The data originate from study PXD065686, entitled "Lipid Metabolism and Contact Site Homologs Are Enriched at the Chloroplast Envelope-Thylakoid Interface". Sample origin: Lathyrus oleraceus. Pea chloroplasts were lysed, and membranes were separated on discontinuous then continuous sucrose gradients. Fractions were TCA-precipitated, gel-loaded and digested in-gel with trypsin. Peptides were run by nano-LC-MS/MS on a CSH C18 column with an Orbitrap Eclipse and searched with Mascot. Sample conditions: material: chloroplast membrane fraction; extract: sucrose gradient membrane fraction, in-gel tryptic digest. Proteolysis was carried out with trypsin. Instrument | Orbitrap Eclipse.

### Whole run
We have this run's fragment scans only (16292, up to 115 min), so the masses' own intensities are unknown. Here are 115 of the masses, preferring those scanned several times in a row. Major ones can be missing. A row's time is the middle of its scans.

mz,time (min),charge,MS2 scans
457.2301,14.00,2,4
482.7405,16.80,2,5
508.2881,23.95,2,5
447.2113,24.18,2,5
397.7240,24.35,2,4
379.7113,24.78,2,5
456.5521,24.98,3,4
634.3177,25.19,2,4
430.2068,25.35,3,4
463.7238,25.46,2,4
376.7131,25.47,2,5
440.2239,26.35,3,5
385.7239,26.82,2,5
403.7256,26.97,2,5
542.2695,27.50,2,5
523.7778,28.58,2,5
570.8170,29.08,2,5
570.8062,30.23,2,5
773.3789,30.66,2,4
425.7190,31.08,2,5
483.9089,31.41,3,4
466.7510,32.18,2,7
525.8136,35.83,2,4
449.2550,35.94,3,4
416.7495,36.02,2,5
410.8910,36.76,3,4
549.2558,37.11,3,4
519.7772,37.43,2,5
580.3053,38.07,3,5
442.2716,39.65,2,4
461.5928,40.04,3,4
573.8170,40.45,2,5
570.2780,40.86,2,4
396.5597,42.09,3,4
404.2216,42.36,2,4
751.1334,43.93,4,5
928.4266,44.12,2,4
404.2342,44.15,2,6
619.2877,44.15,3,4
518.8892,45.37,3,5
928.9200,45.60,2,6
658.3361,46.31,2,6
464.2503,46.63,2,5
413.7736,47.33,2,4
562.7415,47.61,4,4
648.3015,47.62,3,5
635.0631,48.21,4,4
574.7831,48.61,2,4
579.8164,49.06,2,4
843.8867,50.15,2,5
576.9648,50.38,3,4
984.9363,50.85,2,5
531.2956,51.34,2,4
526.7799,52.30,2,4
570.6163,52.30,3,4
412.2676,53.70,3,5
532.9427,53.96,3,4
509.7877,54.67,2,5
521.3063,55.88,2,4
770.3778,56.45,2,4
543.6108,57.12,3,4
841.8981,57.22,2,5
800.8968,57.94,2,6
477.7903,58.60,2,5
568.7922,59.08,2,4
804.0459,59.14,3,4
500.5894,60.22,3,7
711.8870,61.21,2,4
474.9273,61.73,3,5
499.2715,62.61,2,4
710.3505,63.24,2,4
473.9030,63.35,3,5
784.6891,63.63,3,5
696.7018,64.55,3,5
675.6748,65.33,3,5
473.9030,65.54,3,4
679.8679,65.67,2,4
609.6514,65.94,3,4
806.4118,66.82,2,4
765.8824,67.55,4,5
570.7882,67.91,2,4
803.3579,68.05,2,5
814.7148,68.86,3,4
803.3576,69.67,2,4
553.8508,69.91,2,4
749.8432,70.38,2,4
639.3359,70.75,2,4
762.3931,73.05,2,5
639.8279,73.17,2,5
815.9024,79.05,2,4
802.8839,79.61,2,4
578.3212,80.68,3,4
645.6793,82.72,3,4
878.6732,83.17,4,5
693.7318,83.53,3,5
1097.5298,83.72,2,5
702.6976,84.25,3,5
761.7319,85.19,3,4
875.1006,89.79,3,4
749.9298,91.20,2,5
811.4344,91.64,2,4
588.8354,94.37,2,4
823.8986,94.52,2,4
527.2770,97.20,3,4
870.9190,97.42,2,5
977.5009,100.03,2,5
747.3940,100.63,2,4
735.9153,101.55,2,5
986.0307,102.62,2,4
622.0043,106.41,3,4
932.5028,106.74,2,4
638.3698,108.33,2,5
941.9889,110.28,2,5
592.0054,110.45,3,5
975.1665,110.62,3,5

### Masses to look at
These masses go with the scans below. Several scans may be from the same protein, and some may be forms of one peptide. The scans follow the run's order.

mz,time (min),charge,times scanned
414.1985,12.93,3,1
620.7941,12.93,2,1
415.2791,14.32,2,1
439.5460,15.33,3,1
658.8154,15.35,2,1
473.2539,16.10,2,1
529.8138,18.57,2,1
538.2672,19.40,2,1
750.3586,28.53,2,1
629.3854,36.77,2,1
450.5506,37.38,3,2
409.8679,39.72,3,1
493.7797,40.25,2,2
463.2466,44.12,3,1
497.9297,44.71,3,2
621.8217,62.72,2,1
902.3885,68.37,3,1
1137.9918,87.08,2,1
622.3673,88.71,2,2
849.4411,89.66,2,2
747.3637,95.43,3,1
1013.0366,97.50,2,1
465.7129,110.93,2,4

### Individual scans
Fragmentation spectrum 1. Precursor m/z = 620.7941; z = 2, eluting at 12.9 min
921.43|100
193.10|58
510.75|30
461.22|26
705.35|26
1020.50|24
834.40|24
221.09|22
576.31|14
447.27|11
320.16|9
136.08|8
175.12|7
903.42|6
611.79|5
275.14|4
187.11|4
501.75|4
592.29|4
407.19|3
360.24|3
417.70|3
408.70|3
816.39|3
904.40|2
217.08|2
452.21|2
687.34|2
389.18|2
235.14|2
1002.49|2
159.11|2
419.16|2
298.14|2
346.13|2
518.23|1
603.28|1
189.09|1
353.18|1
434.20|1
Fragment assignments: y1 +R (175.12), y3 +GK (360.24), y4 +S (447.27), y5 +E (576.31), y6 +E (705.35), y6++ (353.18), y7 +E (834.40), y7++ (417.70), y8 +S (921.43), y8++ (461.22), y9 +V (1020.50), y9++ (510.75), y10++ +Y (592.29), b2 +GY (221.09), b3 +V (320.16), b4 +S (407.19), y6-H2O (687.34), y7-H2O (816.39), y7-H2O++ (408.70), y8-H2O (903.42), y8-NH3 (904.40), y8-H2O++ (452.21), y9-H2O (1002.49), y9-H2O++ (501.75), b4-H2O (389.18), b5-H2O (518.23), a2 (193.10), parent-H2O++ (611.79), VS-CO internal (159.11), VS internal (187.11), SE-CO internal (189.09), SE internal (217.08), SEE internal (346.13), Imm-Y (136.08)
Proposed peptide: GYVSEEESGKR
Estimated confidence: very strong
Source protein: Protochlorophyllide reductase, chloroplastic (3PCR, Q01289)

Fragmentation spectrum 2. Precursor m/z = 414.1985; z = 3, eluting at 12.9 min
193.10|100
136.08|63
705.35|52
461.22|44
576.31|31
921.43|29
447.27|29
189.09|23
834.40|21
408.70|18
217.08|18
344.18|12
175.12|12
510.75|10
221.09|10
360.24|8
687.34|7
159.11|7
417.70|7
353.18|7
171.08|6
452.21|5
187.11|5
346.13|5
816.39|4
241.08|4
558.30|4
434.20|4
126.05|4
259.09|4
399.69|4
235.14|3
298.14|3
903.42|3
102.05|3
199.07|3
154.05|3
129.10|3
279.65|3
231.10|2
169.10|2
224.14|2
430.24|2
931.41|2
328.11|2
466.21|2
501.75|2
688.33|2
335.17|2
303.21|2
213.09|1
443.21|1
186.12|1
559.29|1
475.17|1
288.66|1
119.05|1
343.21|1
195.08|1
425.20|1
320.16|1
Same neutral mass as scan 1, in a different charge state and at about the same time. The peaks in common include scan 1's y5, y6, y6++, y7, y7++, y8, y8++ and y9++.
Fragment assignments: y1 +R (175.12), y2 +K (303.21), y3 +G (360.24), y4 +S (447.27), y4++ (224.14), y5 +E (576.31), y5++ (288.66), y6 +E (705.35), y6++ (353.18), y7 +E (834.40), y7++ (417.70), y8 +S (921.43), y8++ (461.22), y9++ +V (510.75), b2 +GY (221.09), b3 +V (320.16), y3-NH3 (343.21), y4-NH3 (430.24), y5-H2O (558.30), y5-NH3 (559.29), y5-H2O++ (279.65), y6-H2O (687.34), y6-NH3 (688.33), y6-H2O++ (344.18), y7-H2O (816.39), y7-H2O++ (408.70), y8-H2O (903.42), y8-H2O++ (452.21), y9-H2O++ (501.75), a2 (193.10), VS-CO internal (159.11), VS-H2O internal (169.10), GK internal (186.12), VS internal (187.11), SE-CO internal (189.09), SE-H2O internal (199.07), SE internal (217.08), EE-CO internal (231.10), EE-H2O internal (241.08), EE internal (259.09), SEE-H2O internal (328.11), SEE internal (346.13), SEEE internal (475.17), Imm-E (102.05), Imm-Y (136.08)
Proposed peptide: GYVSEEESGKR
Estimated confidence: very strong
Source protein: Protochlorophyllide reductase, chloroplastic (3PCR, Q01289)

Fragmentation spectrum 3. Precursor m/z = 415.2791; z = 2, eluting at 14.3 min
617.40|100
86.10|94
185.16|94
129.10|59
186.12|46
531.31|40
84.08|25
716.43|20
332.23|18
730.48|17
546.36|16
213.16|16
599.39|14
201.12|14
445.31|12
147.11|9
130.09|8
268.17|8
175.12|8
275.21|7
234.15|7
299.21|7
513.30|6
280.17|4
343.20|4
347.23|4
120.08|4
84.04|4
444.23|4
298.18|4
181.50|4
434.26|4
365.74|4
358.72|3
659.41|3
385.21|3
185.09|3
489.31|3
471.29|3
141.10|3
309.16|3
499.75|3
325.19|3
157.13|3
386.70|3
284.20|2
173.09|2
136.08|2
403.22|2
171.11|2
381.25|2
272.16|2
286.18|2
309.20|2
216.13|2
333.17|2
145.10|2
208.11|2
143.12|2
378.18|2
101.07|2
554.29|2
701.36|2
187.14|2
Fragment assignments: y1 +K (147.11), y2 +K (275.21), y3 +G (332.23), y4 +I (445.31), y5 +T (546.36), y6 +A (617.40), y6++ (309.20), y7 +I (730.48), y7++ (365.74), b2 +VI (213.16), b3 +A (284.20), y1-H2O (129.10), y1-NH3 (130.09), y6-H2O (599.39), a2 (185.16), AT-CO internal (145.10), AT internal (173.09), GK internal (186.12), IAT-H2O internal (268.17), TIG internal (272.16), IAT internal (286.18), ATIG internal (343.20), Imm-K-NH3 (84.08), Imm-L/I (86.10)
Proposed peptide: VIATIGKK
Estimated confidence: very strong
Source protein: Phosphate transporter (KIW84_043429, A0A9D5AUP7)
Likely co-fragmented peptide: IGKPSISK (2+, m/z 415.26): b2 (171.11), y2 (234.15), b3 (299.21), y3 (347.23), y4 (434.26), y5 (531.31), y6 (659.41), y7 (716.43)

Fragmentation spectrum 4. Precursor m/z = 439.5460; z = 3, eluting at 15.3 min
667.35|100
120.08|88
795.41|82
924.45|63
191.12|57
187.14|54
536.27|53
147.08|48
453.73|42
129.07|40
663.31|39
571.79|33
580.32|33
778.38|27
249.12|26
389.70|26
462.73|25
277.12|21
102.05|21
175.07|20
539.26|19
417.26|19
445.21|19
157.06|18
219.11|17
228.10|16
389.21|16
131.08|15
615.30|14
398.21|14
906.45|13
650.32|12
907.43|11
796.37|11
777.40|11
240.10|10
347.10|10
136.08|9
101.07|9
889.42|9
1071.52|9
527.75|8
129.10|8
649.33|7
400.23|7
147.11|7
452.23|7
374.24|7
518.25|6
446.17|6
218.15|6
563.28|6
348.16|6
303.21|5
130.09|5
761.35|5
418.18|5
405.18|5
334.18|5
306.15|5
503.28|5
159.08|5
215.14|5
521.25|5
Fragment assignments: y1 +K (147.11), y2 +R (303.21), y3 +N (417.26), y4 +Y (580.32), y5 +S (667.35), y5++ (334.18), y6 +Q (795.41), y6++ (398.21), y7 +E (924.45), y7++ (462.73), y8 +F (1071.52), y8++ (536.27), y9++ +A (571.79), y10++ +S (615.30), b2 +SS (175.07), y1-H2O (129.10), y1-NH3 (130.09), y3-NH3 (400.23), y6-H2O (777.40), y6-NH3 (778.38), y6-H2O++ (389.21), y6-NH3++ (389.70), y7-H2O (906.45), y7-NH3 (907.43), y7-H2O++ (453.73), y8-NH3++ (527.75), b2-H2O (157.06), b3-H2O (228.10), a2 (147.08), SA-CO internal (131.08), SA internal (159.08), AF-CO internal (191.12), AF internal (219.11), FE-CO internal (249.12), FE internal (277.12), SAF internal (306.15), AFE internal (348.16), FEQ internal (405.18), SYNR internal (521.25), Imm-Q (101.07), Imm-E (102.05), Imm-F (120.08), Imm-Y (136.08)
Proposed peptide: SSAFEQSYNRK
Estimated confidence: very strong
Source protein: AIG1-type G domain-containing protein (KIW84_071688, A0A9D4VKW4)

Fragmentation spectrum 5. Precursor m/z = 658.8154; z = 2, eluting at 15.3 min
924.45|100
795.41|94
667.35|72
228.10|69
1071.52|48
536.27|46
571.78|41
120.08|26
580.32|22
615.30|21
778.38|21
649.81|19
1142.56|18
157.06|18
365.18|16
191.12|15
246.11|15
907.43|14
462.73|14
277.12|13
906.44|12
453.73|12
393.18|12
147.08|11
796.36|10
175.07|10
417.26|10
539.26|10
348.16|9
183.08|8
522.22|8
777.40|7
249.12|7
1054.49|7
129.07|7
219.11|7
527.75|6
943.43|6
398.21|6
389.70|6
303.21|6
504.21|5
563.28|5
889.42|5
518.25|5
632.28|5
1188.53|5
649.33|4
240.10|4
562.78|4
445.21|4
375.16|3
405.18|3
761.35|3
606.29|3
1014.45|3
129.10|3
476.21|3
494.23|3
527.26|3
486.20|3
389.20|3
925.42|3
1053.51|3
The same neutral mass as scan 4, in a different charge state and at about the same time. Recurring here: that scan's y6, y6++, y7, y7++, y8, y8++, y9++ and y10++.
Fragment assignments: y2 +RK (303.21), y3 +N (417.26), y4 +Y (580.32), y5 +S (667.35), y6 +Q (795.41), y6++ (398.21), y7 +E (924.45), y7++ (462.73), y8 +F (1071.52), y8++ (536.27), y9 +A (1142.56), y9++ (571.78), y10++ +S (615.30), b2 +SS (175.07), b3 +A (246.11), b4 +F (393.18), b5 +E (522.22), y1-H2O (129.10), y6-H2O (777.40), y6-NH3 (778.38), y6-H2O++ (389.20), y6-NH3++ (389.70), y7-H2O (906.44), y7-NH3 (907.43), y7-H2O++ (453.73), y8-H2O (1053.51), y8-NH3 (1054.49), y8-H2O++ (527.26), y8-NH3++ (527.75), y9-H2O++ (562.78), y9-NH3++ (563.28), y10-H2O++ (606.29), b2-H2O (157.06), b3-H2O (228.10), b5-H2O (504.21), a2 (147.08), a4 (365.18), a5 (494.23), parent-H2O++ (649.81), AF-CO internal (191.12), AF internal (219.11), FE-CO internal (249.12), FE internal (277.12), AFE internal (348.16), FEQ internal (405.18), AFEQ internal (476.21), Imm-F (120.08)
Proposed peptide: SSAFEQSYNRK
Estimated confidence: very strong
Source protein: AIG1-type G domain-containing protein (KIW84_071688, A0A9D4VKW4)

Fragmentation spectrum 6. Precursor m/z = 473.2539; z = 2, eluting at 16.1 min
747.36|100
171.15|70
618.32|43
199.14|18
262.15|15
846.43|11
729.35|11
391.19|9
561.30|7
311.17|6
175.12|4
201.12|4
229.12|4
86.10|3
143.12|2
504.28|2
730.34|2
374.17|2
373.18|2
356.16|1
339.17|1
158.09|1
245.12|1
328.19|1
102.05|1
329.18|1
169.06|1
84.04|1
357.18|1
Fragment assignments: y1 +R (175.12), y2 +S (262.15), y3 +E (391.19), y4 +I (504.28), y5 +G (561.30), y6 +G (618.32), y7 +E (747.36), y8 +V (846.43), b2 +VV (199.14), b3 +E (328.19), y1-NH3 (158.09), y2-NH3 (245.12), y3-H2O (373.18), y3-NH3 (374.17), y7-H2O (729.35), y7-NH3 (730.34), a2 (171.15), VE-CO internal (201.12), VE internal (229.12), EGGI internal (357.18), Imm-E-H2O (84.04), Imm-L/I (86.10), Imm-E (102.05)
Proposed peptide: VVEGGIESR
Estimated confidence: very strong
Source protein: AIG1-type G domain-containing protein (KIW84_071688, A0A9D4VKW4)

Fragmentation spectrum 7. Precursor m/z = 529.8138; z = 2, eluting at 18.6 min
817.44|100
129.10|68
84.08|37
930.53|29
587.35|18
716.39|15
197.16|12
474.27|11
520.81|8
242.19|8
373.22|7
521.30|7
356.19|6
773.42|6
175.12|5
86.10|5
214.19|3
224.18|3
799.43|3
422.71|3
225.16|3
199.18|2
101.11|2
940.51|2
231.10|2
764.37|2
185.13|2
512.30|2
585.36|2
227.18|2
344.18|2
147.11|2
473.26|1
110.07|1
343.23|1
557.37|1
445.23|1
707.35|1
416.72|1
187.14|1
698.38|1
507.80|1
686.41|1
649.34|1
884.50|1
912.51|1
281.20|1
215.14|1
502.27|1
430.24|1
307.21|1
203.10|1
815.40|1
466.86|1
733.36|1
Fragment assignments: y1 +R (175.12), y3 +PT (373.22), y4 +T (474.27), y5 +L (587.35), y6 +E (716.39), y7 +T (817.44), y8 +I (930.53), b2 +KI (242.19), b3 +T (343.23), b5 +EL (585.36), b6 +T (686.41), y3-NH3 (356.19), y6-H2O (698.38), y7-H2O (799.43), y8-H2O (912.51), b2-H2O (224.18), b2-NH3 (225.16), a1 (101.11), a2 (214.19), a5 (557.37), parent-H2O++ (520.81), parent-NH3++ (521.30), IT-CO internal (187.14), TE-CO internal (203.10), IT internal (215.14), TE internal (231.10), ITE internal (344.18), TELT internal (445.23), Imm-K-NH3 (84.08), Imm-L/I (86.10)
Proposed peptide: KITELTPTR
Estimated confidence: very strong
Source protein: Phosphate transporter (KIW84_043429, A0A9D5AUP7)

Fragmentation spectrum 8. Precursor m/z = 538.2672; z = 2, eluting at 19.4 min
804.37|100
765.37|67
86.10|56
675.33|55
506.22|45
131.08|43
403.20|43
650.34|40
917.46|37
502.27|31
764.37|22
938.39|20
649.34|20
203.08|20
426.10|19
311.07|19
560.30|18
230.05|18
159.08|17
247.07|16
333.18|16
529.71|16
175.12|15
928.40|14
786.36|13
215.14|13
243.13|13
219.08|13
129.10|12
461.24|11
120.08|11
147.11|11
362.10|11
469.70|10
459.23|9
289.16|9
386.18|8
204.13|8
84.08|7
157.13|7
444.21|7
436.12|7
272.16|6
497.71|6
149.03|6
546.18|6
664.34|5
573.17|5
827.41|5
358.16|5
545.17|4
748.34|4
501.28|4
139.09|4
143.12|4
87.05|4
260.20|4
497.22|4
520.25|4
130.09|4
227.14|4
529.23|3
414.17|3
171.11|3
Fragment assignments: y1 +K (147.11), y3 +GE (333.18), y4 +Q (461.24), y5 +V (560.30), y6 +D (675.33), y7 +E (804.37), y8 +I (917.46), y8++ (459.23), b2 +SA (159.08), b3 +I (272.16), y1-H2O (129.10), y1-NH3 (130.09), y4-NH3 (444.21), y7-H2O (786.36), a2 (131.08), IED internal (358.16), Imm-K-NH3 (84.08), Imm-L/I (86.10)
Proposed peptide: SAIEDVQGEK
Estimated confidence: very strong
Source protein: oligopeptidase A (KIW84_023900, A0A9D5BCB2)

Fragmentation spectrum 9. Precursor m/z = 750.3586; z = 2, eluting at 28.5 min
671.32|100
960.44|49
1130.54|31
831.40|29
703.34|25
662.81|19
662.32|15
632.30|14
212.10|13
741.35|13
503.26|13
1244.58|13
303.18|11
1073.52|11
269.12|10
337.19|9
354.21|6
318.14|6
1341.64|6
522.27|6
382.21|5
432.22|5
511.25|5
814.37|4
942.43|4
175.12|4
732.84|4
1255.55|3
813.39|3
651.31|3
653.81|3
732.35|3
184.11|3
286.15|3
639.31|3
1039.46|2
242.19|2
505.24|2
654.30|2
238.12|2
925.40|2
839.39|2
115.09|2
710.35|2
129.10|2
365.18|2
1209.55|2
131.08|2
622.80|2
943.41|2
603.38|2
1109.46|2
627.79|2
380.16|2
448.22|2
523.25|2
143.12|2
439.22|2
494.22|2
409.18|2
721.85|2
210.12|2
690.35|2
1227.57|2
Fragment assignments: y1 +R (175.12), y2 +Q (303.18), y3 +E (432.22), y4 +A (503.26), y5 +E (632.30), y6 +A (703.34), y7 +Q (831.40), y8 +E (960.44), y9 +L (1073.52), y10 +G (1130.54), y11 +N (1244.58), y11++ (622.80), y12 +P (1341.64), y12++ (671.32), y13++ +T (721.85), y2-NH3 (286.15), y7-H2O (813.39), y7-NH3 (814.37), y8-H2O (942.43), y8-NH3 (943.41), y12-H2O++ (662.32), y12-NH3++ (662.81), b3-H2O (238.12), b5-H2O (409.18), b6-H2O (522.27), b6-NH3 (523.25), b7-H2O (651.31), a2 (131.08), parent-H2O++ (741.35), PN-CO internal (184.11), PN internal (212.10), PNG internal (269.12), PNGL internal (382.21), PNGLE internal (511.25), PNGLEQ internal (639.31)
Proposed peptide: GTPNGLEQAEAEQR
Estimated confidence: very strong
Source protein: Thioredoxin domain-containing protein (KIW84_063695, A0A9D4W8A5)

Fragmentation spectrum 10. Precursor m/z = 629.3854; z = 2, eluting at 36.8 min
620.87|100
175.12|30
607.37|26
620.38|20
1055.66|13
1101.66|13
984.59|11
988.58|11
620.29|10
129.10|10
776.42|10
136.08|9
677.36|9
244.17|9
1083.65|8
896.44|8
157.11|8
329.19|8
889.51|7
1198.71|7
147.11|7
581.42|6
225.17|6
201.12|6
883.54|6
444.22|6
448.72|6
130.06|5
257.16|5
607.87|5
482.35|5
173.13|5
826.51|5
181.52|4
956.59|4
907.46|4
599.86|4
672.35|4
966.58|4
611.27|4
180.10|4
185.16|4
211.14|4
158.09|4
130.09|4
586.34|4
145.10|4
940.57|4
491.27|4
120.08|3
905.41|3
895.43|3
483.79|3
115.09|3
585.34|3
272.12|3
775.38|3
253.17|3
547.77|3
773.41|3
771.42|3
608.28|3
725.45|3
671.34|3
Fragment assignments: y1 +R (175.12), y7 (677.36), y8 +V (776.42), y9 +L (889.51), y10 +V (988.58), y11 +L (1101.66), b4 (482.35), b5 +V (581.42), b7 +GS (725.45), b8 +T (826.51), b9 +G (883.54), b10 +T (984.59), b11 +V (1083.65), y1-H2O (157.11), y1-NH3 (158.09), y2-NH3 (257.16), b2-NH3 (253.17), b10-H2O (966.58), b10-H2O++ (483.79), a10 (956.59), a11 (1055.66), parent-H2O++ (620.38), parent-NH3++ (620.87), TV-CO internal (173.13), TV internal (201.12)
Proposed peptide: RLVLVGSTGTVR
Estimated confidence: very strong
Source protein: AIG1-type G domain-containing protein (KIW84_071688, A0A9D4VKW4)

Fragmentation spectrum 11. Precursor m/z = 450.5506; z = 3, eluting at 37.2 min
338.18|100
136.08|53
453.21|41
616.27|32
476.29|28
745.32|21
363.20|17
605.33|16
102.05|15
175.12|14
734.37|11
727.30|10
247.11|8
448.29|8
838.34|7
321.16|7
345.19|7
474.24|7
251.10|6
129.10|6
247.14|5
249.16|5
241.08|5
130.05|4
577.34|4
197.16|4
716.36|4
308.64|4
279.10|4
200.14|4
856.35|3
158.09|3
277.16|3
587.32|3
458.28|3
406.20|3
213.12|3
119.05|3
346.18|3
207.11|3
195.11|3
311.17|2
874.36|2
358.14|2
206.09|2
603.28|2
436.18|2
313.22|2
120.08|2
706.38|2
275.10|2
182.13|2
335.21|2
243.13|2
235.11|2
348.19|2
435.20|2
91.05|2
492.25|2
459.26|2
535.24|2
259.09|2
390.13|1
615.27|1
Fragment assignments: y1 +R (175.12), y2 +Y (338.18), y3 +D (453.21), y4 +Y (616.27), y4++ (308.64), y5 +E (745.32), y6 +E (874.36), b2 +KA (200.14), b3 +Y (363.20), b4 +L (476.29), b5 +E (605.33), b6 +E (734.37), y1-NH3 (158.09), y2-NH3 (321.16), y3-H2O (435.20), y3-NH3 (436.18), y5-H2O (727.30), y6-H2O (856.35), b2-H2O (182.13), b3-H2O (345.19), b3-NH3 (346.18), b4-H2O (458.28), b4-NH3 (459.26), b5-H2O (587.32), b6-H2O (716.36), a3 (335.21), a4 (448.29), a5 (577.34), a6 (706.38), AY-CO internal (207.11), AY internal (235.11), EE-H2O internal (241.08), LE internal (243.13), YL-CO internal (249.16), YD-CO internal (251.10), EE internal (259.09), YL internal (277.16), YD internal (279.10), AYL internal (348.19), YLE internal (406.20), YLEE internal (535.24), Imm-E (102.05), Imm-Y (136.08)
Proposed peptide: KAYLEEYDYR
Estimated confidence: very strong
Source protein: AIG1-type G domain-containing protein (KIW84_071688, A0A9D4VKW4)

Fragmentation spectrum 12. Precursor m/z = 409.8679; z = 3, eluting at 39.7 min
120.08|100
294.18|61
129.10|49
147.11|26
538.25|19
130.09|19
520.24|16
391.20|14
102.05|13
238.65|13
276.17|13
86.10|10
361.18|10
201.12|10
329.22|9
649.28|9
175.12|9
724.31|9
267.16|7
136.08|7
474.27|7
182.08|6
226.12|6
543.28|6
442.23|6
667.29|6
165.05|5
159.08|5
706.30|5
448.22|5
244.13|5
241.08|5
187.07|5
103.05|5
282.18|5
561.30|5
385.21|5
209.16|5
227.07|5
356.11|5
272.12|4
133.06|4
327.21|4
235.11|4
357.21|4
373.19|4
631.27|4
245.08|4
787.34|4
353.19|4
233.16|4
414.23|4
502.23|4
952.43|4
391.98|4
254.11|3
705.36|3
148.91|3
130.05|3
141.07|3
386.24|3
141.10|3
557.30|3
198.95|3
Fragment assignments: y1 +K (147.11), y4 +DFE (538.25), b5 (543.28), b8 +FDF (952.43), y1-H2O (129.10), y1-NH3 (130.09), y4-H2O (520.24), b2-H2O (241.08), a1 (102.05), KFD internal (391.20), EVGK internal (414.23), GKFD internal (448.22), Imm-F (120.08)
Proposed peptide: EEVGKFDFEK
Estimated confidence: strong
Source protein: Jasmonoyl--L-amino acid synthetase jar6 (KIW84_045425, A0A9D4XKD6)

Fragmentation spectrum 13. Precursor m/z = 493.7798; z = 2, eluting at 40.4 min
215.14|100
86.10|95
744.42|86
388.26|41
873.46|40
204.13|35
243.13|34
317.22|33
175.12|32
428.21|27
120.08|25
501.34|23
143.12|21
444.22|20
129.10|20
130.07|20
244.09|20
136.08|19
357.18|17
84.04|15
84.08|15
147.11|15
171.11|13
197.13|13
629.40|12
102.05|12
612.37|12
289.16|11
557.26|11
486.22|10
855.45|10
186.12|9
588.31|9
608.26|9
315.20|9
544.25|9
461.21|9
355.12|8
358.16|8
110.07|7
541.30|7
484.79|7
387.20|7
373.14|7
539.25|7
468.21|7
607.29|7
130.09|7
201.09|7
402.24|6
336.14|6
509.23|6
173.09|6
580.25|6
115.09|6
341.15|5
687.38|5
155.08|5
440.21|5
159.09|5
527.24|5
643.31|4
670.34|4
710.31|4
Fragment assignments: y1 +K (147.11), y2 +G (204.13), y3 +L (317.22), y4 +A (388.26), y5 +I (501.34), y6 +Q (629.40), y6++ (315.20), y7 +D (744.42), y8 +E (873.46), b2 +LE (243.13), b3 +D (358.16), b4 +Q (486.22), b6 +IA (670.34), y1-H2O (129.10), y1-NH3 (130.09), y2-H2O (186.12), y6-NH3 (612.37), y8-H2O (855.45), b4-H2O (468.21), a2 (215.14), LG-CO internal (143.12), LG internal (171.11), DQ internal (244.09), EDQ-H2O internal (355.12), DQI internal (357.18), EDQ internal (373.14), DQIA internal (428.21), Imm-E-H2O (84.04), Imm-K-NH3 (84.08), Imm-L/I (86.10), Imm-E (102.05)
Proposed peptide: LEDQIALGK
Estimated confidence: very strong
Source protein: AIG1-type G domain-containing protein (KIW84_071688, A0A9D4VKW4)

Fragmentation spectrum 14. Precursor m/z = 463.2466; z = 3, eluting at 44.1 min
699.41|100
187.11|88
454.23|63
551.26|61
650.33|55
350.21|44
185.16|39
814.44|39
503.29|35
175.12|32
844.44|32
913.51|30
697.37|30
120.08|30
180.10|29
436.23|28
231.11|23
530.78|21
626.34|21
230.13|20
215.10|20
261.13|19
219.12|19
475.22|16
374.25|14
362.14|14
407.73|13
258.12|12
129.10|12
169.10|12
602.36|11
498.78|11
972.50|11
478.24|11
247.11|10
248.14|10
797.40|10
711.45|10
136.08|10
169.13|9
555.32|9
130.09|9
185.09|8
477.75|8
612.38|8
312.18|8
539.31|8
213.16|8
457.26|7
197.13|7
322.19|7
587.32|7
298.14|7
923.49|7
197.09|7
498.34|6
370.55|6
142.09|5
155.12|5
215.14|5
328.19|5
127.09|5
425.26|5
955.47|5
Fragment assignments: y1 +R (175.12), y3 +AK (374.25), y4 +E (503.29), y5 +V (602.36), y6 +P (699.41), y6++ (350.21), y7 +D (814.44), y7++ (407.73), y8 +V (913.51), y8++ (457.26), y9++ +M[Oxidation] (530.78), y10++ +I (587.32), b2 +DV (215.10), b3 +I (328.19), b4 +M[Oxidation] (475.22), y9-CH4SO++ (498.78), y10-CH4SO++ (555.32), b2-H2O (197.09), a2 (187.11), M[Oxidation]VD internal (362.14)
Proposed peptide: DVIM[Oxidation]VDPVEAKR
Estimated confidence: very strong
Source protein: Uncharacterized protein (KIW84_040359, A0A9D4X7B5)

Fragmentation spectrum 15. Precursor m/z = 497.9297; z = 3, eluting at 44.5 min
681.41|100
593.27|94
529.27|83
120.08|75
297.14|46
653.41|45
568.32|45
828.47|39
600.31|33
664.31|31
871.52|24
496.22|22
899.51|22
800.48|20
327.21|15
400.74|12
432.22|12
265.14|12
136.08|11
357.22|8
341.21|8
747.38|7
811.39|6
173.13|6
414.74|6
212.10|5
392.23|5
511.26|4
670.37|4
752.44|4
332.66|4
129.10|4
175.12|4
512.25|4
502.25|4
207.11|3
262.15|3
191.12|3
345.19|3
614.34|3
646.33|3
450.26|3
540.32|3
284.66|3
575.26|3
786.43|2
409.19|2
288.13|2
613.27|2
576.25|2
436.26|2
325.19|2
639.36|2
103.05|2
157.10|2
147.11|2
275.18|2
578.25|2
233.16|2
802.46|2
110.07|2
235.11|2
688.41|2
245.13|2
Fragment assignments: y1 +R (175.12), y2 +S (262.15), y3 +M[Oxidation] (409.19), y4 +S (496.22), y5 +P (593.27), y5++ (297.14), y6 +A (664.31), y6++ (332.66), b3 +SIR (357.22), b5 +PN (568.32), b5++ (284.66), b6 +L (681.41), b6++ (341.21), b7 +F (828.47), b7++ (414.74), b8 +A (899.51), b8++ (450.26), y2-NH3 (245.13), y3-CH4SO (345.19), y4-CH4SO (432.22), y5-CH4SO (529.27), y5-H2O (575.26), y5-NH3 (576.25), y5-CH4SO++ (265.14), y5-H2O++ (288.13), y6-CH4SO (600.31), y7-CH4SO (747.38), b4-H2O (436.26), a2 (173.13), a5 (540.32), a6 (653.41), a7 (800.48), a8 (871.52), PN internal (212.10), PNL internal (325.19), Imm-F (120.08)
Proposed peptide: SIRPNLFAPSM[Oxidation]SR
Estimated confidence: very strong
Source protein: AIG1-type G domain-containing protein (KIW84_071688, A0A9D4VKW4)

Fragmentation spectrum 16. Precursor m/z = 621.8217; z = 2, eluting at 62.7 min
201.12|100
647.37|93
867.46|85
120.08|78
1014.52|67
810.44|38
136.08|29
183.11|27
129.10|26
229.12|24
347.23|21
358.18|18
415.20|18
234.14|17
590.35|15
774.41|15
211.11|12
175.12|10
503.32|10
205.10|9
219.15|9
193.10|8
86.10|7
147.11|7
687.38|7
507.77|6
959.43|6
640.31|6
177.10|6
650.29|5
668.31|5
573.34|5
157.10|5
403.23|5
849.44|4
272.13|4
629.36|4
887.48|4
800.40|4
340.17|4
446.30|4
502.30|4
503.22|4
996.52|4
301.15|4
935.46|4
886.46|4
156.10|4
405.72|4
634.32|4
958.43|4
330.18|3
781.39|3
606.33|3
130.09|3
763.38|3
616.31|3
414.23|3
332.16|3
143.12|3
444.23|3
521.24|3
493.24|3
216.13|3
Fragment assignments: y1 +K (147.11), y2 +S (234.14), y3 +L (347.23), y4 +V (446.30), y5 +G (503.32), y6 +S (590.35), y7 +G (647.37), y8 +Y (810.44), y8++ (405.72), y9 +G (867.46), y10 +F (1014.52), y10++ (507.77), b2 +EV (229.12), y1-H2O (129.10), y1-NH3 (130.09), y2-H2O (216.13), y7-H2O (629.36), y9-H2O (849.44), y10-H2O (996.52), b2-H2O (211.11), b3-H2O (358.18), b4-H2O (415.20), a2 (201.12), GV internal (157.10), FG-CO internal (177.10), FG internal (205.10), GSGV internal (301.15), Imm-L/I (86.10), Imm-F (120.08), Imm-Y (136.08)
Proposed peptide: EVFGYGSGVLSK
Estimated confidence: very strong
Source protein: Uncharacterized protein (KIW84_020886, A0A9D5B382)

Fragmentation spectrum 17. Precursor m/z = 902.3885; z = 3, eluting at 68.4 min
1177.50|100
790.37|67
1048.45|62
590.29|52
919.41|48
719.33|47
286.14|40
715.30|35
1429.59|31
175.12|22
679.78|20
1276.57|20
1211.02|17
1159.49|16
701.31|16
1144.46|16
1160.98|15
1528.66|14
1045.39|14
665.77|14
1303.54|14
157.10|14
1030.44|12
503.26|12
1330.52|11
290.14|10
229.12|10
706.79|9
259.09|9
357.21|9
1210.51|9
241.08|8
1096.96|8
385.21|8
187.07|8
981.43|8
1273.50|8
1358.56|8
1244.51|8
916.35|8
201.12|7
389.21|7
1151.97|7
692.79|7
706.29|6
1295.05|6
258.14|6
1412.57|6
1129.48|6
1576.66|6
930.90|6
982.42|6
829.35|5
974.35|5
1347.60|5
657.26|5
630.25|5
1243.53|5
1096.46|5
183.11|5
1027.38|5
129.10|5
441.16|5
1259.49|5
Fragment assignments: y1 +R (175.12), y2 +D (290.14), y3 +V (389.21), y4 +N (503.26), y5 +S (590.29), y6 +E (719.33), y7 +A (790.37), y8 +E (919.41), y9 +E (1048.45), y10 +E (1177.50), y11 +V (1276.57), y12 +A (1347.60), y16++ (930.90), y17++ +T (981.43), y19++ +DD (1096.46), y20++ +E (1160.98), y21++ +V (1210.51), y23++ +GE (1303.54), b2 +VG (157.10), b3 +E (286.14), b4 +V (385.21), b9 (982.42), b10 +F (1129.48), b11 +D (1244.51), b12 +N (1358.56), b12++ (679.78), b13 +A (1429.59), b13++ (715.30), b14 +V (1528.66), b15++ +E (829.35), y9-H2O (1030.44), y10-H2O (1159.49), y20-H2O++ (1151.97), b13-NH3 (1412.57), b13-H2O++ (706.29), b13-NH3++ (706.79), a2 (129.10), a3 (258.14), a4 (357.21), GE internal (187.07), EV-CO internal (201.12), EV internal (229.12), EE-H2O internal (241.08), EE internal (259.09), y19++ 13C (1096.96), y21++ 13C (1211.02)
Proposed peptide: VGEVEDDTHFDNAVEEEAESNVDR
Estimated confidence: very strong
Source protein: AIG1-type G domain-containing protein (KIW84_071688, A0A9D4VKW4)

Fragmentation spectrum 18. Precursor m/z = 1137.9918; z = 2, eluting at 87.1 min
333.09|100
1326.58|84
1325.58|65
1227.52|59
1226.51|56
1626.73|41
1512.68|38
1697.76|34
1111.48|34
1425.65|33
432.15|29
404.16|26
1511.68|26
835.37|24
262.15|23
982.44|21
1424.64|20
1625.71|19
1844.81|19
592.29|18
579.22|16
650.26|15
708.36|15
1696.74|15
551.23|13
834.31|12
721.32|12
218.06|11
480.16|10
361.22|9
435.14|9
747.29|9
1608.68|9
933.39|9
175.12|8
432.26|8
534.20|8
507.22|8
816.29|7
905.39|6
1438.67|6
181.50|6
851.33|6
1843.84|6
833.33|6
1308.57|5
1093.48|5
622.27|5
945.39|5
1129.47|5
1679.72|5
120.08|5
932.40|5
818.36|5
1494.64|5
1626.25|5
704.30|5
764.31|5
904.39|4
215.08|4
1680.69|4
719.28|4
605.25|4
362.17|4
Fragment assignments: y1 +R (175.12), y2 +S (262.15), y3 +V (361.22), y4 +A (432.26), y5 +C[Carbamidomethyl] (592.29), y6 +E (721.32), y7 +N (835.37), y8 +F (982.44), y9 +E (1111.48), y10 +D (1226.51), y11 +V (1325.58), y12 +V (1424.64), y13 +S (1511.68), y14 +N (1625.71), y15 +A (1696.74), y16 +F (1843.84), b2 +C[Carbamidomethyl]G (218.06), b3 +D (333.09), b4 +V (432.15), b5 +F (579.22), b6 +A (650.26), b7 +N (764.31), b8 +S (851.33), y6-NH3 (704.30), y7-NH3 (818.36), y9-H2O (1093.48), y10-NH3++ (605.25), y11-NH3 (1308.57), y13-NH3 (1494.64), y14-NH3 (1608.68), y15-NH3 (1679.72), b8-H2O (833.33), b8-NH3 (834.31), b9-H2O (932.40), b9-NH3 (933.39), a4 (404.16), a5 (551.23), a6 (622.27), parent-NH3++ (1129.47), DVF internal (362.17), Imm-F (120.08), y10 13C (1227.52), y11 13C (1326.58), y12 13C (1425.65), y13 13C (1512.68)
Proposed peptide: C[Carbamidomethyl]GDVFANSVVDEFNEC[Carbamidomethyl]AVSR
Estimated confidence: very strong
Source protein: Violaxanthin de-epoxidase (KIW84_030223, A0A9D4XP18)

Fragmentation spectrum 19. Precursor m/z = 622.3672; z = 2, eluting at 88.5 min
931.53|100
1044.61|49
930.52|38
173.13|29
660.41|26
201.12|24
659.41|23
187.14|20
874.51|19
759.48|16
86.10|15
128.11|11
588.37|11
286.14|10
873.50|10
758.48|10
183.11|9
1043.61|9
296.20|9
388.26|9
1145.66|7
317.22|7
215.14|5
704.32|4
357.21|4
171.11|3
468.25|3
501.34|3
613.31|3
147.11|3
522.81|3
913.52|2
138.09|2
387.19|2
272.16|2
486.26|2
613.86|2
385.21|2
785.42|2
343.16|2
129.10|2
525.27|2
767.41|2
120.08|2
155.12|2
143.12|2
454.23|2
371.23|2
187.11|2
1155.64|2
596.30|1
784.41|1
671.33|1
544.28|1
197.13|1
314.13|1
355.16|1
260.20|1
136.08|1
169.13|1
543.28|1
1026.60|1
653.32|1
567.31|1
Fragment assignments: y1 +K (147.11), y2 +L (260.20), y3 +G (317.22), y4 +A (388.26), y5 +L (501.34), y6 +S (588.37), y7 +A (659.41), y8 +V (758.48), y9 +D (873.50), y10 +G (930.52), y11 +I (1043.61), b2 +VT (201.12), b4 +IG (371.23), b5 +D (486.26), y1-H2O (129.10), b2-H2O (183.11), b3-H2O (296.20), b5-H2O (468.25), b6-H2O (567.31), a2 (173.13), IG-CO internal (143.12), IG internal (171.11), TI-CO internal (187.14), TI-H2O internal (197.13), TI internal (215.14), TIG internal (272.16), IGD internal (286.14), GDVA internal (343.16), IGDV internal (385.21), TIGD internal (387.19), Imm-L/I (86.10)
Proposed peptide: VTIGDVASLAGLK
Estimated confidence: very strong
Source protein: Iron-sulfur cluster biosynthesis family protein (KIW84_035019, A0A9D4Y1R8)

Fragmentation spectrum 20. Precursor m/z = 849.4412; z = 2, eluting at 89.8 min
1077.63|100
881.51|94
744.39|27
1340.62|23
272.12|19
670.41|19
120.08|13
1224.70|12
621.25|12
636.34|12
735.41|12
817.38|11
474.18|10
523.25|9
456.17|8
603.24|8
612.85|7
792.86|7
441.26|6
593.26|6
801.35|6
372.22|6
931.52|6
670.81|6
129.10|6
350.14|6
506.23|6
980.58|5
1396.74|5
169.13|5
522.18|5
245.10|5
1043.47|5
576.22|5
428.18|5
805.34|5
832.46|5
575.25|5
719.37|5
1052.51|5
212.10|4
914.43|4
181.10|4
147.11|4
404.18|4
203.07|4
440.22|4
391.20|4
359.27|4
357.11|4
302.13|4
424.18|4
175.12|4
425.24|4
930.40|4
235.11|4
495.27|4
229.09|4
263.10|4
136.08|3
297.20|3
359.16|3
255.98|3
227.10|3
Fragment assignments: y1 +K (147.11), y3 +LV (359.27), y6 +PDV (670.41), y8 +PN (881.51), y8++ (441.26), y9 +V (980.58), y10 +P (1077.63), y11 +F (1224.70), y11++ (612.85), y13 +GD (1396.74), b2 +SD (203.07), b3 +V (302.13), b4 +G (359.16), b5 +D (474.18), b6 +F (621.25), b8 +PV (817.38), b9 +P (914.43), y1-H2O (129.10), b5-H2O (456.17), b6-H2O (603.24), a6 (593.26), PN internal (212.10), DF-CO internal (235.11), DF internal (263.10), DVG internal (272.12), PNPD internal (424.18), PDVL internal (425.24), PNPDV internal (523.25), PNPDVL internal (636.34), Imm-F (120.08)
Proposed peptide: SDVGDFPVPNPDVLVK
Estimated confidence: very strong
Source protein: Violaxanthin de-epoxidase (KIW84_030223, A0A9D4XP18)

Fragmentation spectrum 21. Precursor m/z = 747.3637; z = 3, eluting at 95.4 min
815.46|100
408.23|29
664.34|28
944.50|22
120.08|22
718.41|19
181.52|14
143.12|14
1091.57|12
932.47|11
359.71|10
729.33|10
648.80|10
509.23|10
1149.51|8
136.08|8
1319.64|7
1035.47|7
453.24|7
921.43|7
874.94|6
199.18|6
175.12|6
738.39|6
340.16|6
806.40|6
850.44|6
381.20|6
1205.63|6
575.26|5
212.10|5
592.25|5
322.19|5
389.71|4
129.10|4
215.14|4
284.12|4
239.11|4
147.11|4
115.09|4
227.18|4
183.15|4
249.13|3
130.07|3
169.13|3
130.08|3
Fragment assignments: y1 +R (175.12), y2 +F (322.19), y5 +PWL (718.41), y5++ (359.71), y6 +P (815.46), y6++ (408.23), y7 +E (944.50), y8 +F (1091.57), y10 +NN (1319.64), b4 (453.24), b6 +PN (664.34), b8 +PC[Carbamidomethyl] (921.43), b9 +N (1035.47), b10 +N (1149.51), a2 (183.15), NP internal (212.10), PQN internal (340.16), Imm-F (120.08)
Proposed peptide: IPQNPNPC[Carbamidomethyl]NNFEPPWLFR
Estimated confidence: very strong
Source protein: Thioredoxin domain-containing protein (KIW84_063695, A0A9D4W8A5)

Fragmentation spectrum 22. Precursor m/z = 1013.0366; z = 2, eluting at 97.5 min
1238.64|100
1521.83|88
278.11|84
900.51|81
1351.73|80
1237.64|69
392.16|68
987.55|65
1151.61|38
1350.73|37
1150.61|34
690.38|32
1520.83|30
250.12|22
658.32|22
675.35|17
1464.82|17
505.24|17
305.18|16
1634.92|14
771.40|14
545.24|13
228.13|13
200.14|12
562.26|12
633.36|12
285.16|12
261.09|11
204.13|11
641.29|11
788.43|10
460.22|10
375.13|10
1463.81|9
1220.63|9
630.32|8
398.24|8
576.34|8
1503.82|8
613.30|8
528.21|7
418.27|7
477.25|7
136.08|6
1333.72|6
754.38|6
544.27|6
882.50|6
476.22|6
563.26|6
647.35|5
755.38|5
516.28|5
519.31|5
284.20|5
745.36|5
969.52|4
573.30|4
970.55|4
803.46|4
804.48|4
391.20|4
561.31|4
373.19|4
Fragment assignments: y2 +GK (204.13), y3 +T (305.18), y4 +L (418.27), y5 +T (519.31), y6 +G (576.34), y7 +G (633.36), y8 +G (690.38), y9 +L (803.46), y10 +P (900.51), y11 +S (987.55), y12 +Y (1150.61), y13 +S (1237.64), y14 +L (1350.73), y15 +L (1463.81), y16 +G (1520.83), b2 +NY (278.11), b3 +N (392.16), b4 +I (505.24), b5 +G (562.26), b6 +L (675.35), b7 +L (788.43), y10-H2O (882.50), b2-NH3 (261.09), b3-NH3 (375.13), b5-NH3 (545.24), b6-NH3 (658.32), b7-NH3 (771.40), a2 (250.12), a4 (477.25), a6 (647.35), NI-CO internal (200.14), NI internal (228.13), IGL internal (284.20), NIG internal (285.16), YNI internal (391.20), NIGL internal (398.24), Imm-Y (136.08), y12 13C (1151.61), y13 13C (1238.64)
Proposed peptide: NYNIGLLSYSPLGGGTLTGK
Estimated confidence: very strong
Source protein: NADP-dependent oxidoreductase domain-containing protein (KIW84_063352, A0A9D4W998)

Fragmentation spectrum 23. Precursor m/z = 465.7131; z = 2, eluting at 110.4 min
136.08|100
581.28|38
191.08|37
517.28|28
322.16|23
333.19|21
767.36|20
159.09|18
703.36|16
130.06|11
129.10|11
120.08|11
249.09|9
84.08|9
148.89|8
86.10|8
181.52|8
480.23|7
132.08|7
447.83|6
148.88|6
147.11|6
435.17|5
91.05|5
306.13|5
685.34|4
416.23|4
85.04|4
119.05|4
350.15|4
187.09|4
Fragment assignments: none
Proposed peptide: no peptide assigned

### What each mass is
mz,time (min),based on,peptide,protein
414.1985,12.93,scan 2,GYVSEEESGKR,3PCR
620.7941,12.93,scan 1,GYVSEEESGKR,3PCR
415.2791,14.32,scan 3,VIATIGKK,Phosphate transporter (A0A9D5AUP7)
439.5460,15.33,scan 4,SSAFEQSYNRK,AIG1-type G domain-containing protein (A0A9D4VKW4)
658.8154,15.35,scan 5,SSAFEQSYNRK,AIG1-type G domain-containing protein (A0A9D4VKW4)
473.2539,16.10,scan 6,VVEGGIESR,AIG1-type G domain-containing protein (A0A9D4VKW4)
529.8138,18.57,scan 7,KITELTPTR,Phosphate transporter (A0A9D5AUP7)
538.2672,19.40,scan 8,SAIEDVQGEK,oligopeptidase A (A0A9D5BCB2)
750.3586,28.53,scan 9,GTPNGLEQAEAEQR,Thioredoxin domain-containing protein (A0A9D4W8A5)
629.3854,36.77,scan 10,RLVLVGSTGTVR,AIG1-type G domain-containing protein (A0A9D4VKW4)
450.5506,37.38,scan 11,KAYLEEYDYR,AIG1-type G domain-containing protein (A0A9D4VKW4)
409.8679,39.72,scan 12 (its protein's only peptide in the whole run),EEVGKFDFEK,Jasmonoyl--L-amino acid synthetase jar6 (A0A9D4XKD6) (rests on one peptide)
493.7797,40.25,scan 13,LEDQIALGK,AIG1-type G domain-containing protein (A0A9D4VKW4)
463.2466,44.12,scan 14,DVIM[Oxidation]VDPVEAKR,Uncharacterized protein (A0A9D4X7B5)
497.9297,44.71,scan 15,SIRPNLFAPSM[Oxidation]SR,AIG1-type G domain-containing protein (A0A9D4VKW4)
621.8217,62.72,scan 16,EVFGYGSGVLSK,Uncharacterized protein (A0A9D5B382)
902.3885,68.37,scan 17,VGEVEDDTHFDNAVEEEAESNVDR,AIG1-type G domain-containing protein (A0A9D4VKW4)
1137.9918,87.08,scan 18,C[Carbamidomethyl]GDVFANSVVDEFNEC[Carbamidomethyl]AVSR,Violaxanthin de-epoxidase (A0A9D4XP18)
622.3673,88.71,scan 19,VTIGDVASLAGLK,Iron-sulfur cluster biosynthesis family protein (A0A9D4Y1R8)
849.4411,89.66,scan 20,SDVGDFPVPNPDVLVK,Violaxanthin de-epoxidase (A0A9D4XP18)
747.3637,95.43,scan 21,IPQNPNPC[Carbamidomethyl]NNFEPPWLFR,Thioredoxin domain-containing protein (A0A9D4W8A5)
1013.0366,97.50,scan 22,NYNIGLLSYSPLGGGTLTGK,NADP-dependent oxidoreductase domain-containing protein (A0A9D4W998)
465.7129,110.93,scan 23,unknown,-

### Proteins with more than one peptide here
- Scans 3 and 7: 2 peptides of Phosphate transporter (KIW84_043429, A0A9D5AUP7). These scans cover residues 518-533 of its 615 residues.
- Scans 4, 5, 6, 10, 11, 13, 15 and 17: 7 peptides of AIG1-type G domain-containing protein (KIW84_071688, A0A9D4VKW4). These scans cover residues 376-384, 538-561, 728-740, 886-896, 1138-1147 and 1336-1356 of its 1467 residues.
- Scans 9 and 21: 2 peptides of Thioredoxin domain-containing protein (KIW84_063695, A0A9D4W8A5). These scans cover residues 53-70 and 113-126 of its 235 residues.
- Scans 18 and 20: 2 peptides of Violaxanthin de-epoxidase (KIW84_030223, A0A9D4XP18). These scans cover residues 173-192 and 200-215 of its 467 residues.